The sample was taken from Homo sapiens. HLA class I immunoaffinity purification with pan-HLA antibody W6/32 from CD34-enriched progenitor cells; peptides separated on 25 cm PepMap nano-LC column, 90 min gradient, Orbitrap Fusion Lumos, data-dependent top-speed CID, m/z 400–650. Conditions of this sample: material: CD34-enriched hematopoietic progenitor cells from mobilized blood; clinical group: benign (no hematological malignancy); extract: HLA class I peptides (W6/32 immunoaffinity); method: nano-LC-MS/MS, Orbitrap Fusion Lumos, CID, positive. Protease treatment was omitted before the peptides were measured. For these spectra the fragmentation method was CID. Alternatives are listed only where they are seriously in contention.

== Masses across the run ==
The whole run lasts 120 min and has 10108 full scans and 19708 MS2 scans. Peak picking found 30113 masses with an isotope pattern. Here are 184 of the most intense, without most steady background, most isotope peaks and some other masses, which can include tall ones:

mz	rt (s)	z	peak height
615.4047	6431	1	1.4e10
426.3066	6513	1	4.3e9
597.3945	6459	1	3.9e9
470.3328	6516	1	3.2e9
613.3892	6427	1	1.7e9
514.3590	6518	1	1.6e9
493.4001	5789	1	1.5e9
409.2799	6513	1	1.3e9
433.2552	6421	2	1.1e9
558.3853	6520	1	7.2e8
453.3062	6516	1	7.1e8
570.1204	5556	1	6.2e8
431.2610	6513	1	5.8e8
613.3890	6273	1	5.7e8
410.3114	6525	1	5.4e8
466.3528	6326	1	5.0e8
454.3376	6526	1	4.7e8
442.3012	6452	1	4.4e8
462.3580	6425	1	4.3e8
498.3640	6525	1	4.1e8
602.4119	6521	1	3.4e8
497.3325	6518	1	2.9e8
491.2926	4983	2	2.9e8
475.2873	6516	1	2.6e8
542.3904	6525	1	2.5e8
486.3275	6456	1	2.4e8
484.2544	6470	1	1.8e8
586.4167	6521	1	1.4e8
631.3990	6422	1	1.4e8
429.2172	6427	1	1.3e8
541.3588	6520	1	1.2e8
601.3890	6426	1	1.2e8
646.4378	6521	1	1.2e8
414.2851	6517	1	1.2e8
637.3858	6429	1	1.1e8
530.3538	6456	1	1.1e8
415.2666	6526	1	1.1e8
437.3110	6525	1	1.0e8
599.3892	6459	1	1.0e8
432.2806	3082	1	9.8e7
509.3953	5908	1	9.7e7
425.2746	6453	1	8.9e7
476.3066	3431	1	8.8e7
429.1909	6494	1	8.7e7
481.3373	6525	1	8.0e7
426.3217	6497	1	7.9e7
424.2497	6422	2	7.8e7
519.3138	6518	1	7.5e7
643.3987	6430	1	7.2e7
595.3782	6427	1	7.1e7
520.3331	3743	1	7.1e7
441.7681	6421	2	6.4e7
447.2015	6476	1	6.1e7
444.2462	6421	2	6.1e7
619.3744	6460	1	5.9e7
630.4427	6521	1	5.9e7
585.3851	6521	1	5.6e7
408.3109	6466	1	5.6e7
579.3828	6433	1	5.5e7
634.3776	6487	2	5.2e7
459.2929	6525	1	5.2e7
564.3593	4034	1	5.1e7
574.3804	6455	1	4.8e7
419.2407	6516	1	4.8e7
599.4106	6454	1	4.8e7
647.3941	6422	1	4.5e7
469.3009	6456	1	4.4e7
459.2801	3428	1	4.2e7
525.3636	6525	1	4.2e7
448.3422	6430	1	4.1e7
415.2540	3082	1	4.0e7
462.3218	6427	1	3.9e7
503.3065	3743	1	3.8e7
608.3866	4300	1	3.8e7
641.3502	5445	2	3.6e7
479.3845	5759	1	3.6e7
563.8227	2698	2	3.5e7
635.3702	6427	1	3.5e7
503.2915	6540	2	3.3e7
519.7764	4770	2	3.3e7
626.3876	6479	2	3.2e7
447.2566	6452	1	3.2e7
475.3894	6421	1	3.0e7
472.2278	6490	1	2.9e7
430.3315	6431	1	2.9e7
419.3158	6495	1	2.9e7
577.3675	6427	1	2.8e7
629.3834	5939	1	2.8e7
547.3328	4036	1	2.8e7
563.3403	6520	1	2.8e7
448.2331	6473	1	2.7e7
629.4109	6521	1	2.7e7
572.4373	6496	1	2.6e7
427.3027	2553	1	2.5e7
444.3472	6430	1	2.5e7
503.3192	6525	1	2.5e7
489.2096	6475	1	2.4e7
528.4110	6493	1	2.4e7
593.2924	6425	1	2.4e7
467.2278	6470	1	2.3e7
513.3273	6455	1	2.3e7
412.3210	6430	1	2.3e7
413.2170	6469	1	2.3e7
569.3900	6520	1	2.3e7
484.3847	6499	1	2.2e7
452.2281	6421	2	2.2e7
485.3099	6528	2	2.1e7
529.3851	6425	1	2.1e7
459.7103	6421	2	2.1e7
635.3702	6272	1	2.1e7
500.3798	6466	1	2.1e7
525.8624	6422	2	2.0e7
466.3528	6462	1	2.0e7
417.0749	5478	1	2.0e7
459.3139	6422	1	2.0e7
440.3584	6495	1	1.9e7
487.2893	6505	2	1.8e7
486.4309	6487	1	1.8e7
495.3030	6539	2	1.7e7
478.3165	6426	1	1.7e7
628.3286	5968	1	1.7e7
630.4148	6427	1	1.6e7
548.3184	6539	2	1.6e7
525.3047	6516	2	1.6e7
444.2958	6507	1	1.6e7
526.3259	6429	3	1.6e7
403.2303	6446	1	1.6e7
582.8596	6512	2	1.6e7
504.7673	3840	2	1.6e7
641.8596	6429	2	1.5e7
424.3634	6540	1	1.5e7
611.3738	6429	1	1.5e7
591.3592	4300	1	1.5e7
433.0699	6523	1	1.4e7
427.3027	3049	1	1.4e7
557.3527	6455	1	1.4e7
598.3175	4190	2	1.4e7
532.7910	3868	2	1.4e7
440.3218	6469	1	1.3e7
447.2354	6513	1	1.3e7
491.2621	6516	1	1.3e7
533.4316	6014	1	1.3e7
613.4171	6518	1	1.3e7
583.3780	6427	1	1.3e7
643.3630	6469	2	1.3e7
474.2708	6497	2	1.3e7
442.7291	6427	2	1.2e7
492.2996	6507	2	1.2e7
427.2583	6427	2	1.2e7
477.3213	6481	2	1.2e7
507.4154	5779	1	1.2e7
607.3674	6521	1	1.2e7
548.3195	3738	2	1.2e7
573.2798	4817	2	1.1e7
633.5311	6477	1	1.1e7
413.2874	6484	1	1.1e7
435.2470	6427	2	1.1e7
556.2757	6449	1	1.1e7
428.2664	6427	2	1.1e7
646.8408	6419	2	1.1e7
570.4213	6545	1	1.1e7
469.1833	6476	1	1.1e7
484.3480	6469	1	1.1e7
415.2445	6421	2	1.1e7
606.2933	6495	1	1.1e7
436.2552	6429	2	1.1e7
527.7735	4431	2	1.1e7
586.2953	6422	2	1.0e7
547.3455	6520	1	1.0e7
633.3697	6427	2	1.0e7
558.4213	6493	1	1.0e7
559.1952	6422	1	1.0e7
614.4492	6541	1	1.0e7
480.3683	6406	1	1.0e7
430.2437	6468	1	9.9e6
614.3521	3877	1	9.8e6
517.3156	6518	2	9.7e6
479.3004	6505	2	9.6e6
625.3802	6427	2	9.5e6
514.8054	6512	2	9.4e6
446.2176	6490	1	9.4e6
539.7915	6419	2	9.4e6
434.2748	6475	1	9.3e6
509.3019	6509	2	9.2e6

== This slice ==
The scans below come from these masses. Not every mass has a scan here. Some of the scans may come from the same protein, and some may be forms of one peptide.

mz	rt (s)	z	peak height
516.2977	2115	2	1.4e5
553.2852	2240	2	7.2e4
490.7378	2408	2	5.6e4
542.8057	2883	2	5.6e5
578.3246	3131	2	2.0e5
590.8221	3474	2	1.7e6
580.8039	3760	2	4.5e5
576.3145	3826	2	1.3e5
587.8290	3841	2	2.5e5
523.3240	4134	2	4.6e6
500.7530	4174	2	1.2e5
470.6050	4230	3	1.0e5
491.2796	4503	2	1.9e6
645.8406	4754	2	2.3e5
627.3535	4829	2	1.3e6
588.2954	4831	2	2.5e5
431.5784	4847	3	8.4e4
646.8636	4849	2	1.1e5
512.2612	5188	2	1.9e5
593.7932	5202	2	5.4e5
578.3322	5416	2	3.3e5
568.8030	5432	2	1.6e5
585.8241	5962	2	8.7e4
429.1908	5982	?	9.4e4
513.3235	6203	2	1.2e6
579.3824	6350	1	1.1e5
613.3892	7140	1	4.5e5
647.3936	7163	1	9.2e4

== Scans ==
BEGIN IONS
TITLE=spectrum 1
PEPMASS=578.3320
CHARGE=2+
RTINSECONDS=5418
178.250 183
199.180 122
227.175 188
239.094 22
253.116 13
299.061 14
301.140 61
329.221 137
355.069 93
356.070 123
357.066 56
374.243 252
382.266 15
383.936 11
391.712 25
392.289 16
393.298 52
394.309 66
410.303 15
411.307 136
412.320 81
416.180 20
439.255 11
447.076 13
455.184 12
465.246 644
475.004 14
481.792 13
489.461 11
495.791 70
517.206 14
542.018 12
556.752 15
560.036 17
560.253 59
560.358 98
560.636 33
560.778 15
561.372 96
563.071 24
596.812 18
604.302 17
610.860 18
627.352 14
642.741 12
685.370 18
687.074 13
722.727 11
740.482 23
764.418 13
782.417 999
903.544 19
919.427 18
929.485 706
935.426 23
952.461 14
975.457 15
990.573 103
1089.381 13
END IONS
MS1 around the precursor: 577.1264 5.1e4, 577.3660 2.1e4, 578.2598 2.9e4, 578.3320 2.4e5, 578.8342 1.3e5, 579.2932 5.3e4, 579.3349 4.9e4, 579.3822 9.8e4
Rank 1: LLFPLRYSF
Chance of being right: 0.99
Protein: Myotubularin-related protein 5 (SBF1, O95248)
Peaks accounted for:
mz,ion
199.180,a2+
227.175,b2+
253.116,y2+
374.243,b3+
391.712,y6++
416.180,y3+
465.246,y7++
495.791,b8++
685.370,y5+
740.482,b6+
782.417,y6+
903.544,b7+
929.485,y7+
990.573,b8+

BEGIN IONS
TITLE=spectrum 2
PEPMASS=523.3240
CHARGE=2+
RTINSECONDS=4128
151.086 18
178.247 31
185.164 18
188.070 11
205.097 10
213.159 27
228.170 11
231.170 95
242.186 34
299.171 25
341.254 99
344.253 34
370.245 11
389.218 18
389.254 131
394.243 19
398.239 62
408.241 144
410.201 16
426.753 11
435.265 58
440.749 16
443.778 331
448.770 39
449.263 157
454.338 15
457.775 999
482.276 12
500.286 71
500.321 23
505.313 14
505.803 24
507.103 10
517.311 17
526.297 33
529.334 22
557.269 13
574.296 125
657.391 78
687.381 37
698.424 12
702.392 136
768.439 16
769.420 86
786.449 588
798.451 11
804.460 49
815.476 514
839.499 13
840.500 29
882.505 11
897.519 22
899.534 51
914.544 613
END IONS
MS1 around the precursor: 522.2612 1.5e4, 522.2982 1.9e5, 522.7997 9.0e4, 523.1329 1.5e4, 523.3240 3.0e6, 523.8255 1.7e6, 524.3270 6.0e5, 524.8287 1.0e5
Rank 1: KLFQGQLVL
Chance of being right: 0.99
Protein: Ubiquitin carboxyl-terminal hydrolase 1 (USP1, O94782)
Peaks accounted for:
mz,ion
213.159,y2-H2O+
231.170,y2+
242.186,b2+
299.171,int GQL
344.253,y3+
389.218,int LFQ
389.254,b3+
398.239,int GQLV
408.241,b7++
448.770,b8-H2O++
449.263,b8-NH3++
457.775,b8++
500.286,b4-NH3+
517.311,b4+
529.334,y5+
657.391,y6+
702.392,b6+
798.451,b7-NH3+
804.460,y7+
815.476,b7+
897.519,b8-NH3+
914.544,b8+

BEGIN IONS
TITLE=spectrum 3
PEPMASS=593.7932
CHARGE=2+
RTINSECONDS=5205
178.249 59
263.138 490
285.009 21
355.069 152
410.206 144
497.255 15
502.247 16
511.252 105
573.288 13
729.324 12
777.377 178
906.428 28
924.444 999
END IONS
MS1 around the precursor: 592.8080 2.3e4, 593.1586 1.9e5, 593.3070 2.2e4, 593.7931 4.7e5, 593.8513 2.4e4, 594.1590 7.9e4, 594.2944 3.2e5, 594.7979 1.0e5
Rank 1: KTLDDGFFPF
Chance of being right: 0.99
Protein: YLP motif-containing protein 1 (YLPM1, P49750)
Peaks accounted for:
mz,ion
263.138,y2+
410.206,y3+
502.247,b9-H2O++
511.252,b9++
573.288,b5+
729.324,y6+
777.377,b7+
906.428,b8-H2O+
924.444,b8+

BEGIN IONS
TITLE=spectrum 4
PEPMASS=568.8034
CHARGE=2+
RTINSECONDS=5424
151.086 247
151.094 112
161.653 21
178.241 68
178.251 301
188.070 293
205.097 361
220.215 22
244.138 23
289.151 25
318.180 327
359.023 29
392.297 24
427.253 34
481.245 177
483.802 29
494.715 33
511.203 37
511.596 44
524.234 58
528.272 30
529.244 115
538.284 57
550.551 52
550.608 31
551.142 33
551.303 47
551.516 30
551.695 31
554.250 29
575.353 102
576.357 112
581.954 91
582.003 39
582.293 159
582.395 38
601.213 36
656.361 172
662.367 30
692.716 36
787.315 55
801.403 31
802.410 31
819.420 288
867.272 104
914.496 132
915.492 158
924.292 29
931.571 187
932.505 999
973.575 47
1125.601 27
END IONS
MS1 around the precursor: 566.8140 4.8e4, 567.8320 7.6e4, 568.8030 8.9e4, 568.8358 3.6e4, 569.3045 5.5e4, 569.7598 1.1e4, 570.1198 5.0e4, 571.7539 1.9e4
Rank 1: VVLDQTYLW
Chance of being right: 0.99
Protein: Translation initiation factor eIF2B subunit epsilon (EIF2B5, Q13144)
Peaks accounted for:
mz,ion
205.097,y1+
318.180,y2+
427.253,b4+
481.245,y3+
538.284,b5-NH3+
582.293,y4+
656.361,b6+
801.403,b7-H2O+
802.410,b7-H2O+ iso1
819.420,b7+
914.496,b8-H2O+
915.492,b8-NH3+
932.505,b8+

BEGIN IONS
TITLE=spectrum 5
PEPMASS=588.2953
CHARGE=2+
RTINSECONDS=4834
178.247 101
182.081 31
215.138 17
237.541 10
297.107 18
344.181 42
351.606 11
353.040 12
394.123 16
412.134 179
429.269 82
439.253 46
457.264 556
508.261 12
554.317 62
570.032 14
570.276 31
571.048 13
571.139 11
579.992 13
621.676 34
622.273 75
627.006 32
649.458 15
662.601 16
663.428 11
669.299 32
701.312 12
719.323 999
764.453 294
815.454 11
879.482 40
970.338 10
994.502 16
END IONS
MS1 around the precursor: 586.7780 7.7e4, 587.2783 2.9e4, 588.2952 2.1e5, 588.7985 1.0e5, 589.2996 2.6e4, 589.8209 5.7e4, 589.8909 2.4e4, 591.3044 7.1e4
Rank 1: LTELPPLDDY
Chance of being right: 0.99
Protein: Mothers against decapentaplegic homolog 2 (SMAD2, Q15796)
Peaks accounted for:
mz,ion
182.081,y1+
215.138,b2+
297.107,y2+
344.181,b3+
394.123,y3-H2O+
412.134,y3+
429.269,a4+
439.253,b4-H2O+
457.264,b4+
554.317,b5+
622.273,y5+
701.312,y6-H2O+
719.323,y6+
764.453,b7+
879.482,b8+
994.502,b9+

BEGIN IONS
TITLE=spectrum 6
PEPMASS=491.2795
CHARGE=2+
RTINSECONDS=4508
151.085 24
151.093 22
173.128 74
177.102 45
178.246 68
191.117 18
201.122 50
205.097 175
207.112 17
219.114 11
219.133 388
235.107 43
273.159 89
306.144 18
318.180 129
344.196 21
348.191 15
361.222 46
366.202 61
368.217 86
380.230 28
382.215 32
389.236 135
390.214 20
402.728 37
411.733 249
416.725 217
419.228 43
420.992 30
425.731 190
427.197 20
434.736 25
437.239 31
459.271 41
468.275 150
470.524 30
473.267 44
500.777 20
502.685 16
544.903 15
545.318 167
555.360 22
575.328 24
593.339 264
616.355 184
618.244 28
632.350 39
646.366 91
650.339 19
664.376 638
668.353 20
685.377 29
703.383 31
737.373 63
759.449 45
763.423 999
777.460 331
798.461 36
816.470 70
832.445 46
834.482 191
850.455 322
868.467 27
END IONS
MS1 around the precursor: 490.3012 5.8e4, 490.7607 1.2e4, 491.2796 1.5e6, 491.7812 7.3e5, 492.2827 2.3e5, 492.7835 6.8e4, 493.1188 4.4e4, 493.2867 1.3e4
Rank 1: FGLARAFSL
Chance of being right: 0.99
Protein: Cyclin-dependent kinase 9 (CDK9, P50750)
Peaks accounted for:
mz,ion
177.102,a2+
191.117,int AF-CO
201.122,y2-H2O+
205.097,b2+
207.112,int FS-CO
219.114,int AF
219.133,y2+
235.107,int FS
306.144,int AFS
318.180,b3+
348.191,y3-H2O+
366.202,y3+
380.230,y7-H2O++
382.215,b7++
389.236,y7++
416.725,b8-H2O++
419.228,y4-H2O+
425.731,b8++
437.239,y4+
545.318,b5+
575.328,y5-H2O+
593.339,y5+
616.355,b6+
646.366,y6-H2O+
664.376,y6+
759.449,y7-H2O+
763.423,b7+
777.460,y7+
816.470,y8-H2O+
832.445,b8-H2O+
834.482,y8+
850.455,b8+

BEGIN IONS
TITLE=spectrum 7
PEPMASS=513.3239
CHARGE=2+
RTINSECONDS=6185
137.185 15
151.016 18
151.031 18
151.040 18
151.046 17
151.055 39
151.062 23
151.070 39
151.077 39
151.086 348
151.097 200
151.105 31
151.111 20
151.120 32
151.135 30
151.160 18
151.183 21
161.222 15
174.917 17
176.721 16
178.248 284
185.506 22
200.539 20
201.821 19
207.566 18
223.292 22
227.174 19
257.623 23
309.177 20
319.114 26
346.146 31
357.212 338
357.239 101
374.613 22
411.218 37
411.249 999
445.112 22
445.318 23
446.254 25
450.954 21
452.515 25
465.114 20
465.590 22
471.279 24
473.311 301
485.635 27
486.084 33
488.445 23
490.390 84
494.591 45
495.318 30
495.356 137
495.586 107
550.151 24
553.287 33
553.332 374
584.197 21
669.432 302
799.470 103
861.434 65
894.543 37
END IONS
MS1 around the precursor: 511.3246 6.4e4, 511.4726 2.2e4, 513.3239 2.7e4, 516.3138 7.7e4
Rank 1: IIFVPVPQL
Chance of being right: 0.99
Protein: Small ribosomal subunit protein eS7 (RPS7, P62081)
Peaks accounted for:
mz,ion
227.174,b2+
357.212,y3+
445.318,a4+
473.311,b4+
553.332,y5+
669.432,b6+
799.470,y7+
894.543,b8+

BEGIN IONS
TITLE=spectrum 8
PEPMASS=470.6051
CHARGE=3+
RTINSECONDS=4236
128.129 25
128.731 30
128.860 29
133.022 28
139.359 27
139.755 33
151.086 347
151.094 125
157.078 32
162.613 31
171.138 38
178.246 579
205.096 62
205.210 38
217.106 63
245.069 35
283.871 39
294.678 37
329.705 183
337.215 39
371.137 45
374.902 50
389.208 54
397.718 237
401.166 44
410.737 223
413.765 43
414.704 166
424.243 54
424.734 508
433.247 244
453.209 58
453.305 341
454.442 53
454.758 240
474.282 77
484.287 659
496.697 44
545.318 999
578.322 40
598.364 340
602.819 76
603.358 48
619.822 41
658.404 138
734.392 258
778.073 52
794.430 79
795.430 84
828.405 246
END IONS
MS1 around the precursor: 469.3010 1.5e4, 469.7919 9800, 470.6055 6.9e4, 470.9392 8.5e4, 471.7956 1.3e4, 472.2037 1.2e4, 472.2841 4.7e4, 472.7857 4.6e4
Rank 1: RIVDPNGLARLW
Chance of being right: 0.90
Protein: Transcription factor ETV6 (ETV6, P41212)
Peaks accounted for:
mz,ion
205.096,y1+
329.705,y5++
424.243,b8-H2O++
424.734,b8-NH3++
433.247,b8++
474.282,y3+
484.287,b4+
545.318,y4+
603.358,b11++
658.404,y5+
734.392,b7-H2O+

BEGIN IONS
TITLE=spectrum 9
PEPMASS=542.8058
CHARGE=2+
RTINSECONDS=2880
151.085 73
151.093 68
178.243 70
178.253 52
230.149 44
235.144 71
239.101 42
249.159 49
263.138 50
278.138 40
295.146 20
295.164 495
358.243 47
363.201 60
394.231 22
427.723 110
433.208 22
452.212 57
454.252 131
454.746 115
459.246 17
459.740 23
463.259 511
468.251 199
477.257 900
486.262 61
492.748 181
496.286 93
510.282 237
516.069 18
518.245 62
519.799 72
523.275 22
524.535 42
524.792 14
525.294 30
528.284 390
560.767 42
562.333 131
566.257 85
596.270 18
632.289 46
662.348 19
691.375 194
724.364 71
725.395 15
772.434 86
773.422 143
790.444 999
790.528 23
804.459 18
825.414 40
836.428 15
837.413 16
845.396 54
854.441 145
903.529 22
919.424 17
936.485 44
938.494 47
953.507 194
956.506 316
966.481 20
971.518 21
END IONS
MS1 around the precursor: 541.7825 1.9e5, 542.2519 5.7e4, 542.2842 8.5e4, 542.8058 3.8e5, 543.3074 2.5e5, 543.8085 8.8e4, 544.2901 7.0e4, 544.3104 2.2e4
Rank 1: KTKGFEVYL
Chance of being right: 0.99
Protein: YLP motif-containing protein 1 (YLPM1, P49750)
Peaks accounted for:
mz,ion
230.149,b2+
235.144,int VY-CO
263.138,int VY
295.164,y2+
358.243,b3+
394.231,y3+
433.208,int GFEV
468.251,b8-H2O++
477.257,b8++
523.275,y4+
562.333,b5+
691.375,b6+
772.434,b7-H2O+
773.422,b7-NH3+
790.444,b7+
936.485,b8-NH3+
938.494,y8-H2O+
953.507,b8+
956.506,y8+

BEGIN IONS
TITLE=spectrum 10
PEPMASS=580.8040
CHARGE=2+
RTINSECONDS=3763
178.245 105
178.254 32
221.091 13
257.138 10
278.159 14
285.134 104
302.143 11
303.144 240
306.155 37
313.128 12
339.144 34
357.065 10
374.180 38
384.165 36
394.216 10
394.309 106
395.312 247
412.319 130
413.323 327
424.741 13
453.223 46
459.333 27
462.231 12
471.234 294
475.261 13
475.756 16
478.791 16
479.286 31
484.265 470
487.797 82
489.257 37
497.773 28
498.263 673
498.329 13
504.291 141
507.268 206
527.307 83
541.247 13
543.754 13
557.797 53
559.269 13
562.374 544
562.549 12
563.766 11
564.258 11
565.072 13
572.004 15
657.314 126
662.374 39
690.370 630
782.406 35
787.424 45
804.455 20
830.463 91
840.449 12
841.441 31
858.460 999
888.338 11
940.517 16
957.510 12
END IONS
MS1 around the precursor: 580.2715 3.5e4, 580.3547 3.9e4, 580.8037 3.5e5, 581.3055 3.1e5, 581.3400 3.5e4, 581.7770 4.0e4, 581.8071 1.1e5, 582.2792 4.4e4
Rank 1: RTFVWPAHF
Chance of being right: 0.99
Protein: Zinc finger protein 410 (ZNF410, Q86VK4)
Peaks accounted for:
mz,ion
285.134,y2-H2O+
303.144,y2+
306.155,int PAH
374.180,y3+
394.216,b6++
453.223,y4-H2O+
471.234,y4+
489.257,b8-H2O++
498.263,b8++
504.291,b4+
657.314,y5+
662.374,a5+
690.370,b5+
787.424,b6+
830.463,a7+
840.449,b7-H2O+
841.441,b7-NH3+
858.460,b7+

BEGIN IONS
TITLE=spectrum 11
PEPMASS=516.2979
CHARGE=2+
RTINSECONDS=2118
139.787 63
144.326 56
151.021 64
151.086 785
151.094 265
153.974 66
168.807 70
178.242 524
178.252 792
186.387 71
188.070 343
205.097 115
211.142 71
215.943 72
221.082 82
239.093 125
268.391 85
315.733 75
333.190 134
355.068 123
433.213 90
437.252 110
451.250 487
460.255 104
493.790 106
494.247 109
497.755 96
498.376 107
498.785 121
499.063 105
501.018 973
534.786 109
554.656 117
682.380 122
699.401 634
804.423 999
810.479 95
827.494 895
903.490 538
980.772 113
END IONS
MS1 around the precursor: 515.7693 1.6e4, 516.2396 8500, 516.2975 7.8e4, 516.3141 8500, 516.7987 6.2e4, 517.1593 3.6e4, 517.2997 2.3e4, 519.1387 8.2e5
Rank 1: KVASALEKW
Chance of being right: 0.98
Protein: Tyrosine-protein kinase BAZ1B (BAZ1B, Q9UIG0)
Peaks accounted for:
mz,ion
205.097,y1+
211.142,b2-NH3+
333.190,y2+
682.380,b7-NH3+
699.401,b7+
804.423,y7+
827.494,b8+
903.490,y8+

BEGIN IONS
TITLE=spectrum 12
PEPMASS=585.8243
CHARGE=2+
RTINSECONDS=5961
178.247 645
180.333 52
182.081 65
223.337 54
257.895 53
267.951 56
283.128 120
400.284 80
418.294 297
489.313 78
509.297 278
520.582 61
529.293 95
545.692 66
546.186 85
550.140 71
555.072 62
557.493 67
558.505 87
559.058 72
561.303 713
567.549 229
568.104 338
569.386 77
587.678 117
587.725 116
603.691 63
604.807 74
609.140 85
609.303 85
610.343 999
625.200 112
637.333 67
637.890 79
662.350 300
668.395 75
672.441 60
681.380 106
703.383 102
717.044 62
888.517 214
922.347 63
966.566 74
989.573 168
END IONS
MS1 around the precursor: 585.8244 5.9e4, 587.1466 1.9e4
Rank 1: AIFSAATLLTY
Chance of being right: 0.99
Protein: Adhesion G-protein coupled receptor G6 (ADGRG6, Q86SQ4)
Peaks accounted for:
mz,ion
182.081,y1+
283.128,y2+
509.297,y4+
561.303,b6+
610.343,y5+
662.350,b7+
681.380,y6+
888.517,b9+
989.573,b10+

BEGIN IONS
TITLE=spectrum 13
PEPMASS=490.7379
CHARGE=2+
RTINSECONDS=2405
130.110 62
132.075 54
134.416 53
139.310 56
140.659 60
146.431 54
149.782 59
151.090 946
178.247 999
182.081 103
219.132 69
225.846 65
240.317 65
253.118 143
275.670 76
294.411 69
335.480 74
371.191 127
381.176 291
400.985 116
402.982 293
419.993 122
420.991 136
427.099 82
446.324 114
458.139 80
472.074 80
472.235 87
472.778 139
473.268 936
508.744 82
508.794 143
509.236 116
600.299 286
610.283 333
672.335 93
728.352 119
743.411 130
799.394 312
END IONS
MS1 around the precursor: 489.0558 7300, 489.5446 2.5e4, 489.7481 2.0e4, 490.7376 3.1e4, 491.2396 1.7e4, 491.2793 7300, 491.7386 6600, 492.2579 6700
Rank 1: VGDVTGAQAY
Chance of being right: 0.99
Protein: Interferon-induced transmembrane protein 2 (IFITM2, Q01629) (or a close relative)
Peaks accounted for:
mz,ion
182.081,y1+
253.118,y2+
371.191,b4+
381.176,y3+
472.235,b5+
509.236,y5+
600.299,b7+
610.283,y6+
728.352,b8+
799.394,b9+

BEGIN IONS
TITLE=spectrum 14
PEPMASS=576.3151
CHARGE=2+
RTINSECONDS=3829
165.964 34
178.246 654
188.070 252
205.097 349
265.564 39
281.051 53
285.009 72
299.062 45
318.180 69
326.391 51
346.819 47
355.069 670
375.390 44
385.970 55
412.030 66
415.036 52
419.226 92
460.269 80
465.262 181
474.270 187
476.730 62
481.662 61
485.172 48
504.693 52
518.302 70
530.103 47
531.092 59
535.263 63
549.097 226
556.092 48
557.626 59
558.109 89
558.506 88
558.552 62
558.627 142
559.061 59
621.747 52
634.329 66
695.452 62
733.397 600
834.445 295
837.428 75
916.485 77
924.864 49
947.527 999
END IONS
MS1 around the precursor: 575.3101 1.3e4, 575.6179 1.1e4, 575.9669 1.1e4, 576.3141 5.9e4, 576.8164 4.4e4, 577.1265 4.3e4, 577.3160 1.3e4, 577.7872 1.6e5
Rank 1: YTNRVVTLW
Chance of being right: 0.99
Protein: Cyclin-dependent kinase 9 (CDK9, P50750)
Peaks accounted for:
mz,ion
205.097,y1+
318.180,y2+
419.226,y3+
465.262,b8-H2O++
474.270,b8++
518.302,y4+
535.263,b4+
634.329,b5+
733.397,b6+
834.445,b7+
947.527,b8+

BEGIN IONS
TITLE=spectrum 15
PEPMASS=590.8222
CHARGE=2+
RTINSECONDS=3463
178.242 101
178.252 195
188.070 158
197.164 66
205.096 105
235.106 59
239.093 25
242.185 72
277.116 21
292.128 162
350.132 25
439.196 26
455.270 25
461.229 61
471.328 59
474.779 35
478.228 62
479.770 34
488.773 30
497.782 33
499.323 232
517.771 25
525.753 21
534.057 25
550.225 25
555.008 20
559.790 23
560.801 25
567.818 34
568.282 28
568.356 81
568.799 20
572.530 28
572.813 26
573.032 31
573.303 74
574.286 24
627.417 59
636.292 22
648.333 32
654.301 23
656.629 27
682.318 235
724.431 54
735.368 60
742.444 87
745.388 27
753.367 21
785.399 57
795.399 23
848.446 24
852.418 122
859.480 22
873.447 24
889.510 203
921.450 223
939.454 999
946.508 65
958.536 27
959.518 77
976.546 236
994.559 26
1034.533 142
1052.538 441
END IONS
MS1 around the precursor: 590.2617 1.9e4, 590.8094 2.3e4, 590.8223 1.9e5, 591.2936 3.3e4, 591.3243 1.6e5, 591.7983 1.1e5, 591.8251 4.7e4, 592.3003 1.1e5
Rank 1: KISGIKDFSW
Chance of being right: 0.99
Protein: Eukaryotic translation initiation factor 3 subunit B (EIF3B, P55884)
Peaks accounted for:
mz,ion
205.096,y1+
235.106,int FS
242.185,b2+
292.128,y2+
350.132,int DFS
439.196,y3+
461.229,y8-H2O++
471.328,a5+
478.228,int KDFS
479.770,b9-H2O++
488.773,b9++
499.323,b5+
517.771,y9-H2O++
627.417,b6+
682.318,y5+
724.431,b7-H2O+
742.444,b7+
795.399,y6+
852.418,y7+
889.510,b8+
921.450,y8-H2O+
939.454,y8+
958.536,b9-H2O+
959.518,b9-NH3+
976.546,b9+
1034.533,y9-H2O+
1052.538,y9+

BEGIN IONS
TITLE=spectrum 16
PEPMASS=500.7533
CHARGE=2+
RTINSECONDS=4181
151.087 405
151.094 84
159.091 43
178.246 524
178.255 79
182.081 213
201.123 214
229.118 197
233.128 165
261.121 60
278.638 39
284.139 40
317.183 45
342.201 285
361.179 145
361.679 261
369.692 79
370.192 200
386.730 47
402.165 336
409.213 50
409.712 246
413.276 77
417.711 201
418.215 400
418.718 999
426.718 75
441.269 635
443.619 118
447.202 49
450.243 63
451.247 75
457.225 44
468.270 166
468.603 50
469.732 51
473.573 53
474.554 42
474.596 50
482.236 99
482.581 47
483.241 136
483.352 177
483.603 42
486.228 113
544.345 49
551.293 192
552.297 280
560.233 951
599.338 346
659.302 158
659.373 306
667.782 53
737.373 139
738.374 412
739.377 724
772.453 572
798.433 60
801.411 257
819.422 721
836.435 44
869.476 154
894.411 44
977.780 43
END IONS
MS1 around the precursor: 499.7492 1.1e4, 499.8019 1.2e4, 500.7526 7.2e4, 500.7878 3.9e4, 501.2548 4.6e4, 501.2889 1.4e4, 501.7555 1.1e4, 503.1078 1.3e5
Rank 1: LIDVGTGYY
Chance of being right: 0.98
Protein: Prefoldin subunit 5 (PFDN5, Q99471)
Peaks accounted for:
mz,ion
182.081,y1+
342.201,b3+
402.165,y3+
413.276,a4+
441.269,b4+
560.233,y5+
599.338,b6+
659.302,y6+
801.411,b8-H2O+
819.422,b8+

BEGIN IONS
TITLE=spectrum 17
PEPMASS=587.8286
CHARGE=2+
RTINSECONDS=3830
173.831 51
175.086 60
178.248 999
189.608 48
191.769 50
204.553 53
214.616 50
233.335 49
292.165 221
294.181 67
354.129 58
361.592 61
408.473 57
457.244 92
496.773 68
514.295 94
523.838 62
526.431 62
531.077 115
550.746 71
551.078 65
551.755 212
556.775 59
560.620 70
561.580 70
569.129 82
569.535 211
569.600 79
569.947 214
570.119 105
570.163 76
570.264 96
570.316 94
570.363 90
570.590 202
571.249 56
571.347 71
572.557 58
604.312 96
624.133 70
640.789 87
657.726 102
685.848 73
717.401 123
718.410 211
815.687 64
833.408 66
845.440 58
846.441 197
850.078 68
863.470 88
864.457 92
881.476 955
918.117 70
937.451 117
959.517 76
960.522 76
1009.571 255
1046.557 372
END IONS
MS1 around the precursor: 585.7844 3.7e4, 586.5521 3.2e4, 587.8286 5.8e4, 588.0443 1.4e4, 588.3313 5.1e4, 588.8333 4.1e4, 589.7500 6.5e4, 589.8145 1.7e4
Rank 1: KSIELFYKF
Chance of being right: 0.99
Protein: DNA-dependent protein kinase catalytic subunit (PRKDC, P78527)
Peaks accounted for:
mz,ion
294.181,y2+
457.244,y3+
496.773,b8-NH3++
571.347,b5+
604.312,y4+
717.401,y5+
718.410,b6+
846.441,y6+
863.470,b7-H2O+
864.457,b7-NH3+
881.476,b7+
959.517,y7+
960.522,y7+ iso1
1009.571,b8+
1046.557,y8+

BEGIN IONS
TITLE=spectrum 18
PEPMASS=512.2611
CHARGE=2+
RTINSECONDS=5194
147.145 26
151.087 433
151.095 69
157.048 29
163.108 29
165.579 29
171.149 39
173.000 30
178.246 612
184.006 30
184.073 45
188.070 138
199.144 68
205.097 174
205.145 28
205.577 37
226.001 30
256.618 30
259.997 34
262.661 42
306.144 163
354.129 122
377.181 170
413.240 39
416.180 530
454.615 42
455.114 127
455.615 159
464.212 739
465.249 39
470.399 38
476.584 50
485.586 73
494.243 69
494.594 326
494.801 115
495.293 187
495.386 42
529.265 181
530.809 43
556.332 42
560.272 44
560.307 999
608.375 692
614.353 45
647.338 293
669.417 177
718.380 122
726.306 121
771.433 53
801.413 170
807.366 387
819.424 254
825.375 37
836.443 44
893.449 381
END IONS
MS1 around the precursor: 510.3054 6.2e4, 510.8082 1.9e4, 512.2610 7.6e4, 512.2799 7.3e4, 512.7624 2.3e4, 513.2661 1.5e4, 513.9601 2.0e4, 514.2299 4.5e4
Rank 1: VVVDFSATW
Chance of being right: 0.99
Protein: Thioredoxin (TXN, P10599)
Peaks accounted for:
mz,ion
171.149,a2+
199.144,b2+
205.097,y1+
306.144,y2+
377.181,y3+
413.240,b4+
464.212,y4+
560.307,b5+
647.338,b6+
718.380,b7+
726.306,y6+
801.413,b8-H2O+
807.366,y7-H2O+
819.424,b8+
825.375,y7+
Probably mixed in: AVNPIIYSF (2+, m/z 512.28): y3+ 416.180, b5+ 495.293, y4+ 529.265, b6+ 608.375, b7+ 771.433

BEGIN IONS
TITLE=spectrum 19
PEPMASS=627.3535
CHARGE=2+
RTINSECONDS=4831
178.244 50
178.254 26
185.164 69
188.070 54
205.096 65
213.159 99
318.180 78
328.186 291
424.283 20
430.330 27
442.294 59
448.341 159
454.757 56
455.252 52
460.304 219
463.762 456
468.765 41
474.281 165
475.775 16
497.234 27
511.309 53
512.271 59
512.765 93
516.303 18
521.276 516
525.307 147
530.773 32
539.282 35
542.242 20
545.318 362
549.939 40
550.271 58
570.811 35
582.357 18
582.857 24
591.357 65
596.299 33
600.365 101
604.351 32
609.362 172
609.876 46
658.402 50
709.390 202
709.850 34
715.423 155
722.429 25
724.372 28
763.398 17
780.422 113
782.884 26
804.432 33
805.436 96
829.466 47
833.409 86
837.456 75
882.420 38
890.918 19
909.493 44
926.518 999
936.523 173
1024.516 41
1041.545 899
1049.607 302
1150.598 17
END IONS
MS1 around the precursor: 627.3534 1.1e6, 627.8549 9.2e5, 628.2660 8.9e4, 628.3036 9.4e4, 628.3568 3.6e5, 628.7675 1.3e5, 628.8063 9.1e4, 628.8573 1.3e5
Compared with scan 8, this peptide measures about 156.10 Da lighter. Shared peaks include scan 8's y1+, y3+, y4+ and y5+. Moved by the same mass, divided by the ion's charge: scan 8's b4+ to 328.186 (b3+ here), b11++ to 525.307 (b10++ here).
Rank 1: IVDPNGLARLW
Chance of being right: 0.99
Protein: Transcription factor ETV6 (ETV6, P41212)
Peaks accounted for:
mz,ion
185.164,a2+
205.096,y1+
213.159,b2+
318.180,y2+
328.186,b3+
455.252,y8-NH3++
463.762,y8++
468.765,b9++
474.281,y3+
512.271,y9-H2O++
512.765,y9-NH3++
516.303,b10-H2O++
521.276,y9++
525.307,b10++
539.282,b5+
545.318,y4+
570.811,y10++
596.299,b6+
658.402,y5+
709.390,b7+
715.423,y6+
763.398,b8-NH3+
780.422,b8+
829.466,y7+
909.493,y8-NH3+
926.518,y8+
936.523,b9+
1024.516,y9-NH3+
1041.545,y9+
1049.607,b10+

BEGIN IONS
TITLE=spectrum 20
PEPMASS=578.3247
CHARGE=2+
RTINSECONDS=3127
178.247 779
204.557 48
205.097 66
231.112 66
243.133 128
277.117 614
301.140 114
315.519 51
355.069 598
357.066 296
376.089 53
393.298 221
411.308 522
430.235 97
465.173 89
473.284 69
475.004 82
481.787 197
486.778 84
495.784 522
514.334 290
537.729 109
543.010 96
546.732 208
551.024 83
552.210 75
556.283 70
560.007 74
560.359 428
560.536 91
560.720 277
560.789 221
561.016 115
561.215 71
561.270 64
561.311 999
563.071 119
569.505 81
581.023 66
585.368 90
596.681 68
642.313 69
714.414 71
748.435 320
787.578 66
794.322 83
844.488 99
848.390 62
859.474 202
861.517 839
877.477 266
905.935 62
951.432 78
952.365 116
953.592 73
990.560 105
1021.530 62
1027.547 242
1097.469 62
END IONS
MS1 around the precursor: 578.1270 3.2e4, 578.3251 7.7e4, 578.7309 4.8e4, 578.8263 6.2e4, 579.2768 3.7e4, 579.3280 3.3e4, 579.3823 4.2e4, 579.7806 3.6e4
Rank 1: KSKGIAYIEF
Chance of being right: 0.99
Protein: Nucleolin (NCL, P19338)
Peaks accounted for:
mz,ion
277.117,y2-H2O+
486.778,b9-H2O++
495.784,b9++
514.334,b5+
585.368,b6+
642.313,y5+
748.435,b7+
844.488,b8-NH3+
861.517,b8+
990.560,b9+
1027.547,y9+

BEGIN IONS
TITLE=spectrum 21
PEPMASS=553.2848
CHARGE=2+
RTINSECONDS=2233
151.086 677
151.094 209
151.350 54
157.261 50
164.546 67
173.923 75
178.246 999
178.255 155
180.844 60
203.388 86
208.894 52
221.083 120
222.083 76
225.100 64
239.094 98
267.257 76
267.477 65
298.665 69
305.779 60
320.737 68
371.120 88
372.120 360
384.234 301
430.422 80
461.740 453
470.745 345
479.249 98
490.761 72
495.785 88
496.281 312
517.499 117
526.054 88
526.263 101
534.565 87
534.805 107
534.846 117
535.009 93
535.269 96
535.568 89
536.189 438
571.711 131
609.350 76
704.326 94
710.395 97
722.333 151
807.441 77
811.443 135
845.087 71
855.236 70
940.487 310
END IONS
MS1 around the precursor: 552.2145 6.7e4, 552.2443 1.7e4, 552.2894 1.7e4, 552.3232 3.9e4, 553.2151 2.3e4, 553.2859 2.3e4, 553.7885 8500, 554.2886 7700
Rank 1: RINPQTTEF
Chance of being right: 0.99
Protein: Lariat debranching enzyme (DBR1, Q9UK59)
Peaks accounted for:
mz,ion
384.234,b3+
461.740,b8-H2O++
470.745,b8++
609.350,b5+
704.326,y6-H2O+
710.395,b6+
722.333,y6+
811.443,b7+
940.487,b8+

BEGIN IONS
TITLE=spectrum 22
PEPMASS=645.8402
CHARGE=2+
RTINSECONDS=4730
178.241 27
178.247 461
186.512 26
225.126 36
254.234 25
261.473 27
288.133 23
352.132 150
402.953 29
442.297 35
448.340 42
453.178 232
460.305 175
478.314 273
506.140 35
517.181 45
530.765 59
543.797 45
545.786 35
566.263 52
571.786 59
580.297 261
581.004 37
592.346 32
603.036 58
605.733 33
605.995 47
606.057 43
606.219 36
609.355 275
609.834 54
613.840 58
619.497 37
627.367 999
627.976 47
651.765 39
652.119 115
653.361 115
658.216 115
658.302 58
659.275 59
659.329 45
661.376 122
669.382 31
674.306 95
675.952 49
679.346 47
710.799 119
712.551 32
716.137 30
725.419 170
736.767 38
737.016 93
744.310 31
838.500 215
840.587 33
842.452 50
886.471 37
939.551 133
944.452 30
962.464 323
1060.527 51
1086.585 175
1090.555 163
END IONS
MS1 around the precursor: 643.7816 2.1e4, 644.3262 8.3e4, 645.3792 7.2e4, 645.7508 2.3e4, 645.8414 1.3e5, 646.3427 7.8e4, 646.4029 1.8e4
Rank 1: SIKGPELLTM[Oxidation]W
Chance of being right: 0.99
Protein: Transitional endoplasmic reticulum ATPase (VCP, P55072)
Peaks accounted for:
mz,ion
288.133,y2-CH4SO+
352.132,y2+
453.178,y3+
543.797,b10++
545.786,y9++
566.263,y4+
613.840,p-CH4SO++
679.346,y5+
725.419,b7+
838.500,b8+
939.551,b9+
944.452,y8-H2O+
962.464,y8+
1086.585,b10+
1090.555,y9+

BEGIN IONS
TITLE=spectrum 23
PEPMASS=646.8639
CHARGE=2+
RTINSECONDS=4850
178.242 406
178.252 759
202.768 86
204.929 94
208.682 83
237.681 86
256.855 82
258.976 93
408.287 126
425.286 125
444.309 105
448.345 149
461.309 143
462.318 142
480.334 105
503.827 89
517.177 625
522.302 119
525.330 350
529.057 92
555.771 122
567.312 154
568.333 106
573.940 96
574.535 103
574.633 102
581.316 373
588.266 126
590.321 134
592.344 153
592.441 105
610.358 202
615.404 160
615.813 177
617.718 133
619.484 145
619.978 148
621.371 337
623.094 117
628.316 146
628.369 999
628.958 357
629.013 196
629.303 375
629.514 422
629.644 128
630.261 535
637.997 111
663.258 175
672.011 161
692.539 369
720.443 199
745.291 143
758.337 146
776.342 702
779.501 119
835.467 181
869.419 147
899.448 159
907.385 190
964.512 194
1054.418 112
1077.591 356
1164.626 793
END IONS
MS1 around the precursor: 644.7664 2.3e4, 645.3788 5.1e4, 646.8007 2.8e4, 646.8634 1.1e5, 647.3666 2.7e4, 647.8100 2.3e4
Rank 1: KSLEDVVRAYL
Chance of being right: 0.99
Protein: Eukaryotic translation initiation factor 3 subunit A (EIF3A, Q14152)
Peaks accounted for:
mz,ion
522.302,y4+
581.316,b10++
621.371,y5+
720.443,y6+
835.467,y7+
964.512,y8+
1077.591,y9+
1164.626,y10+
Probably mixed in: PTDYADIMM[Oxidation]GY (2+, m/z 646.76): y4+ 517.177, y5+ 630.261, b6+ 663.258, y6+ 745.291, b7+ 776.342, b8+ 907.385, b9+ 1054.418

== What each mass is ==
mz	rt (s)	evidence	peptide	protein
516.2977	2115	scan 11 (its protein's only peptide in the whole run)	KVASALEKW	BAZ1B (rests on one peptide)
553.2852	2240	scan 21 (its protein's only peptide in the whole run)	RINPQTTEF	DBR1 (rests on one peptide)
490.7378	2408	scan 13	VGDVTGAQAY	IFITM2 (or a close relative)
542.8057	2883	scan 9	KTKGFEVYL	YLPM1
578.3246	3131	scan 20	KSKGIAYIEF	NCL
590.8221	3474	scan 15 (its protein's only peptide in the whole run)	KISGIKDFSW	EIF3B (rests on one peptide)
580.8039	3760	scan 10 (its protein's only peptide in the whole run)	RTFVWPAHF	ZNF410 (rests on one peptide)
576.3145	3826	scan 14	YTNRVVTLW	CDK9
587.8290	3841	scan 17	KSIELFYKF	PRKDC
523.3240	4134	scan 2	KLFQGQLVL	USP1
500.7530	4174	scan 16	LIDVGTGYY	PFDN5
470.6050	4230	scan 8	RIVDPNGLARLW	ETV6
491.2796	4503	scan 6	FGLARAFSL	CDK9
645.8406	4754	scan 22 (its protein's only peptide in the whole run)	SIKGPELLTM[Oxidation]W	VCP (rests on one peptide)
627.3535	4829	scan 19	IVDPNGLARLW	ETV6
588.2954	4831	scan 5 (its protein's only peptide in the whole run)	LTELPPLDDY	SMAD2 (rests on one peptide)
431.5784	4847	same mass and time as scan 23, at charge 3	KSLEDVVRAYL	EIF3A
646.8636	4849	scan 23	KSLEDVVRAYL	EIF3A
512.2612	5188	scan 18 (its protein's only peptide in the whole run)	VVVDFSATW	TXN (rests on one peptide)
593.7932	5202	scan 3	KTLDDGFFPF	YLPM1
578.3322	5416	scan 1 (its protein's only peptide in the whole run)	LLFPLRYSF	SBF1 (rests on one peptide)
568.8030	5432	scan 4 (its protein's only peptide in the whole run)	VVLDQTYLW	EIF2B5 (rests on one peptide)
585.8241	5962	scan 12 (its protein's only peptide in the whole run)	AIFSAATLLTY	ADGRG6 (rests on one peptide)
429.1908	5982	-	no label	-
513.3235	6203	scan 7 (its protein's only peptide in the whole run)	IIFVPVPQL	RPS7 (rests on one peptide)
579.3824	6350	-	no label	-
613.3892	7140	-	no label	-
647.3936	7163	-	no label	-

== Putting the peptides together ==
- Scans 3 and 9: 2 peptides of YLP motif-containing protein 1 (YLPM1, P49750). These scans cover residues 1919-1928 and 1949-1957 of its 2146 residues.
- Scans 6 and 14: 2 peptides of Cyclin-dependent kinase 9 (CDK9, P50750). These scans cover residues 168-176 and 185-193 of its 372 residues.
- Scans 8 and 19: 2 peptides of Transcription factor ETV6 (ETV6, P41212). These scans cover residues 369-380 of its 452 residues.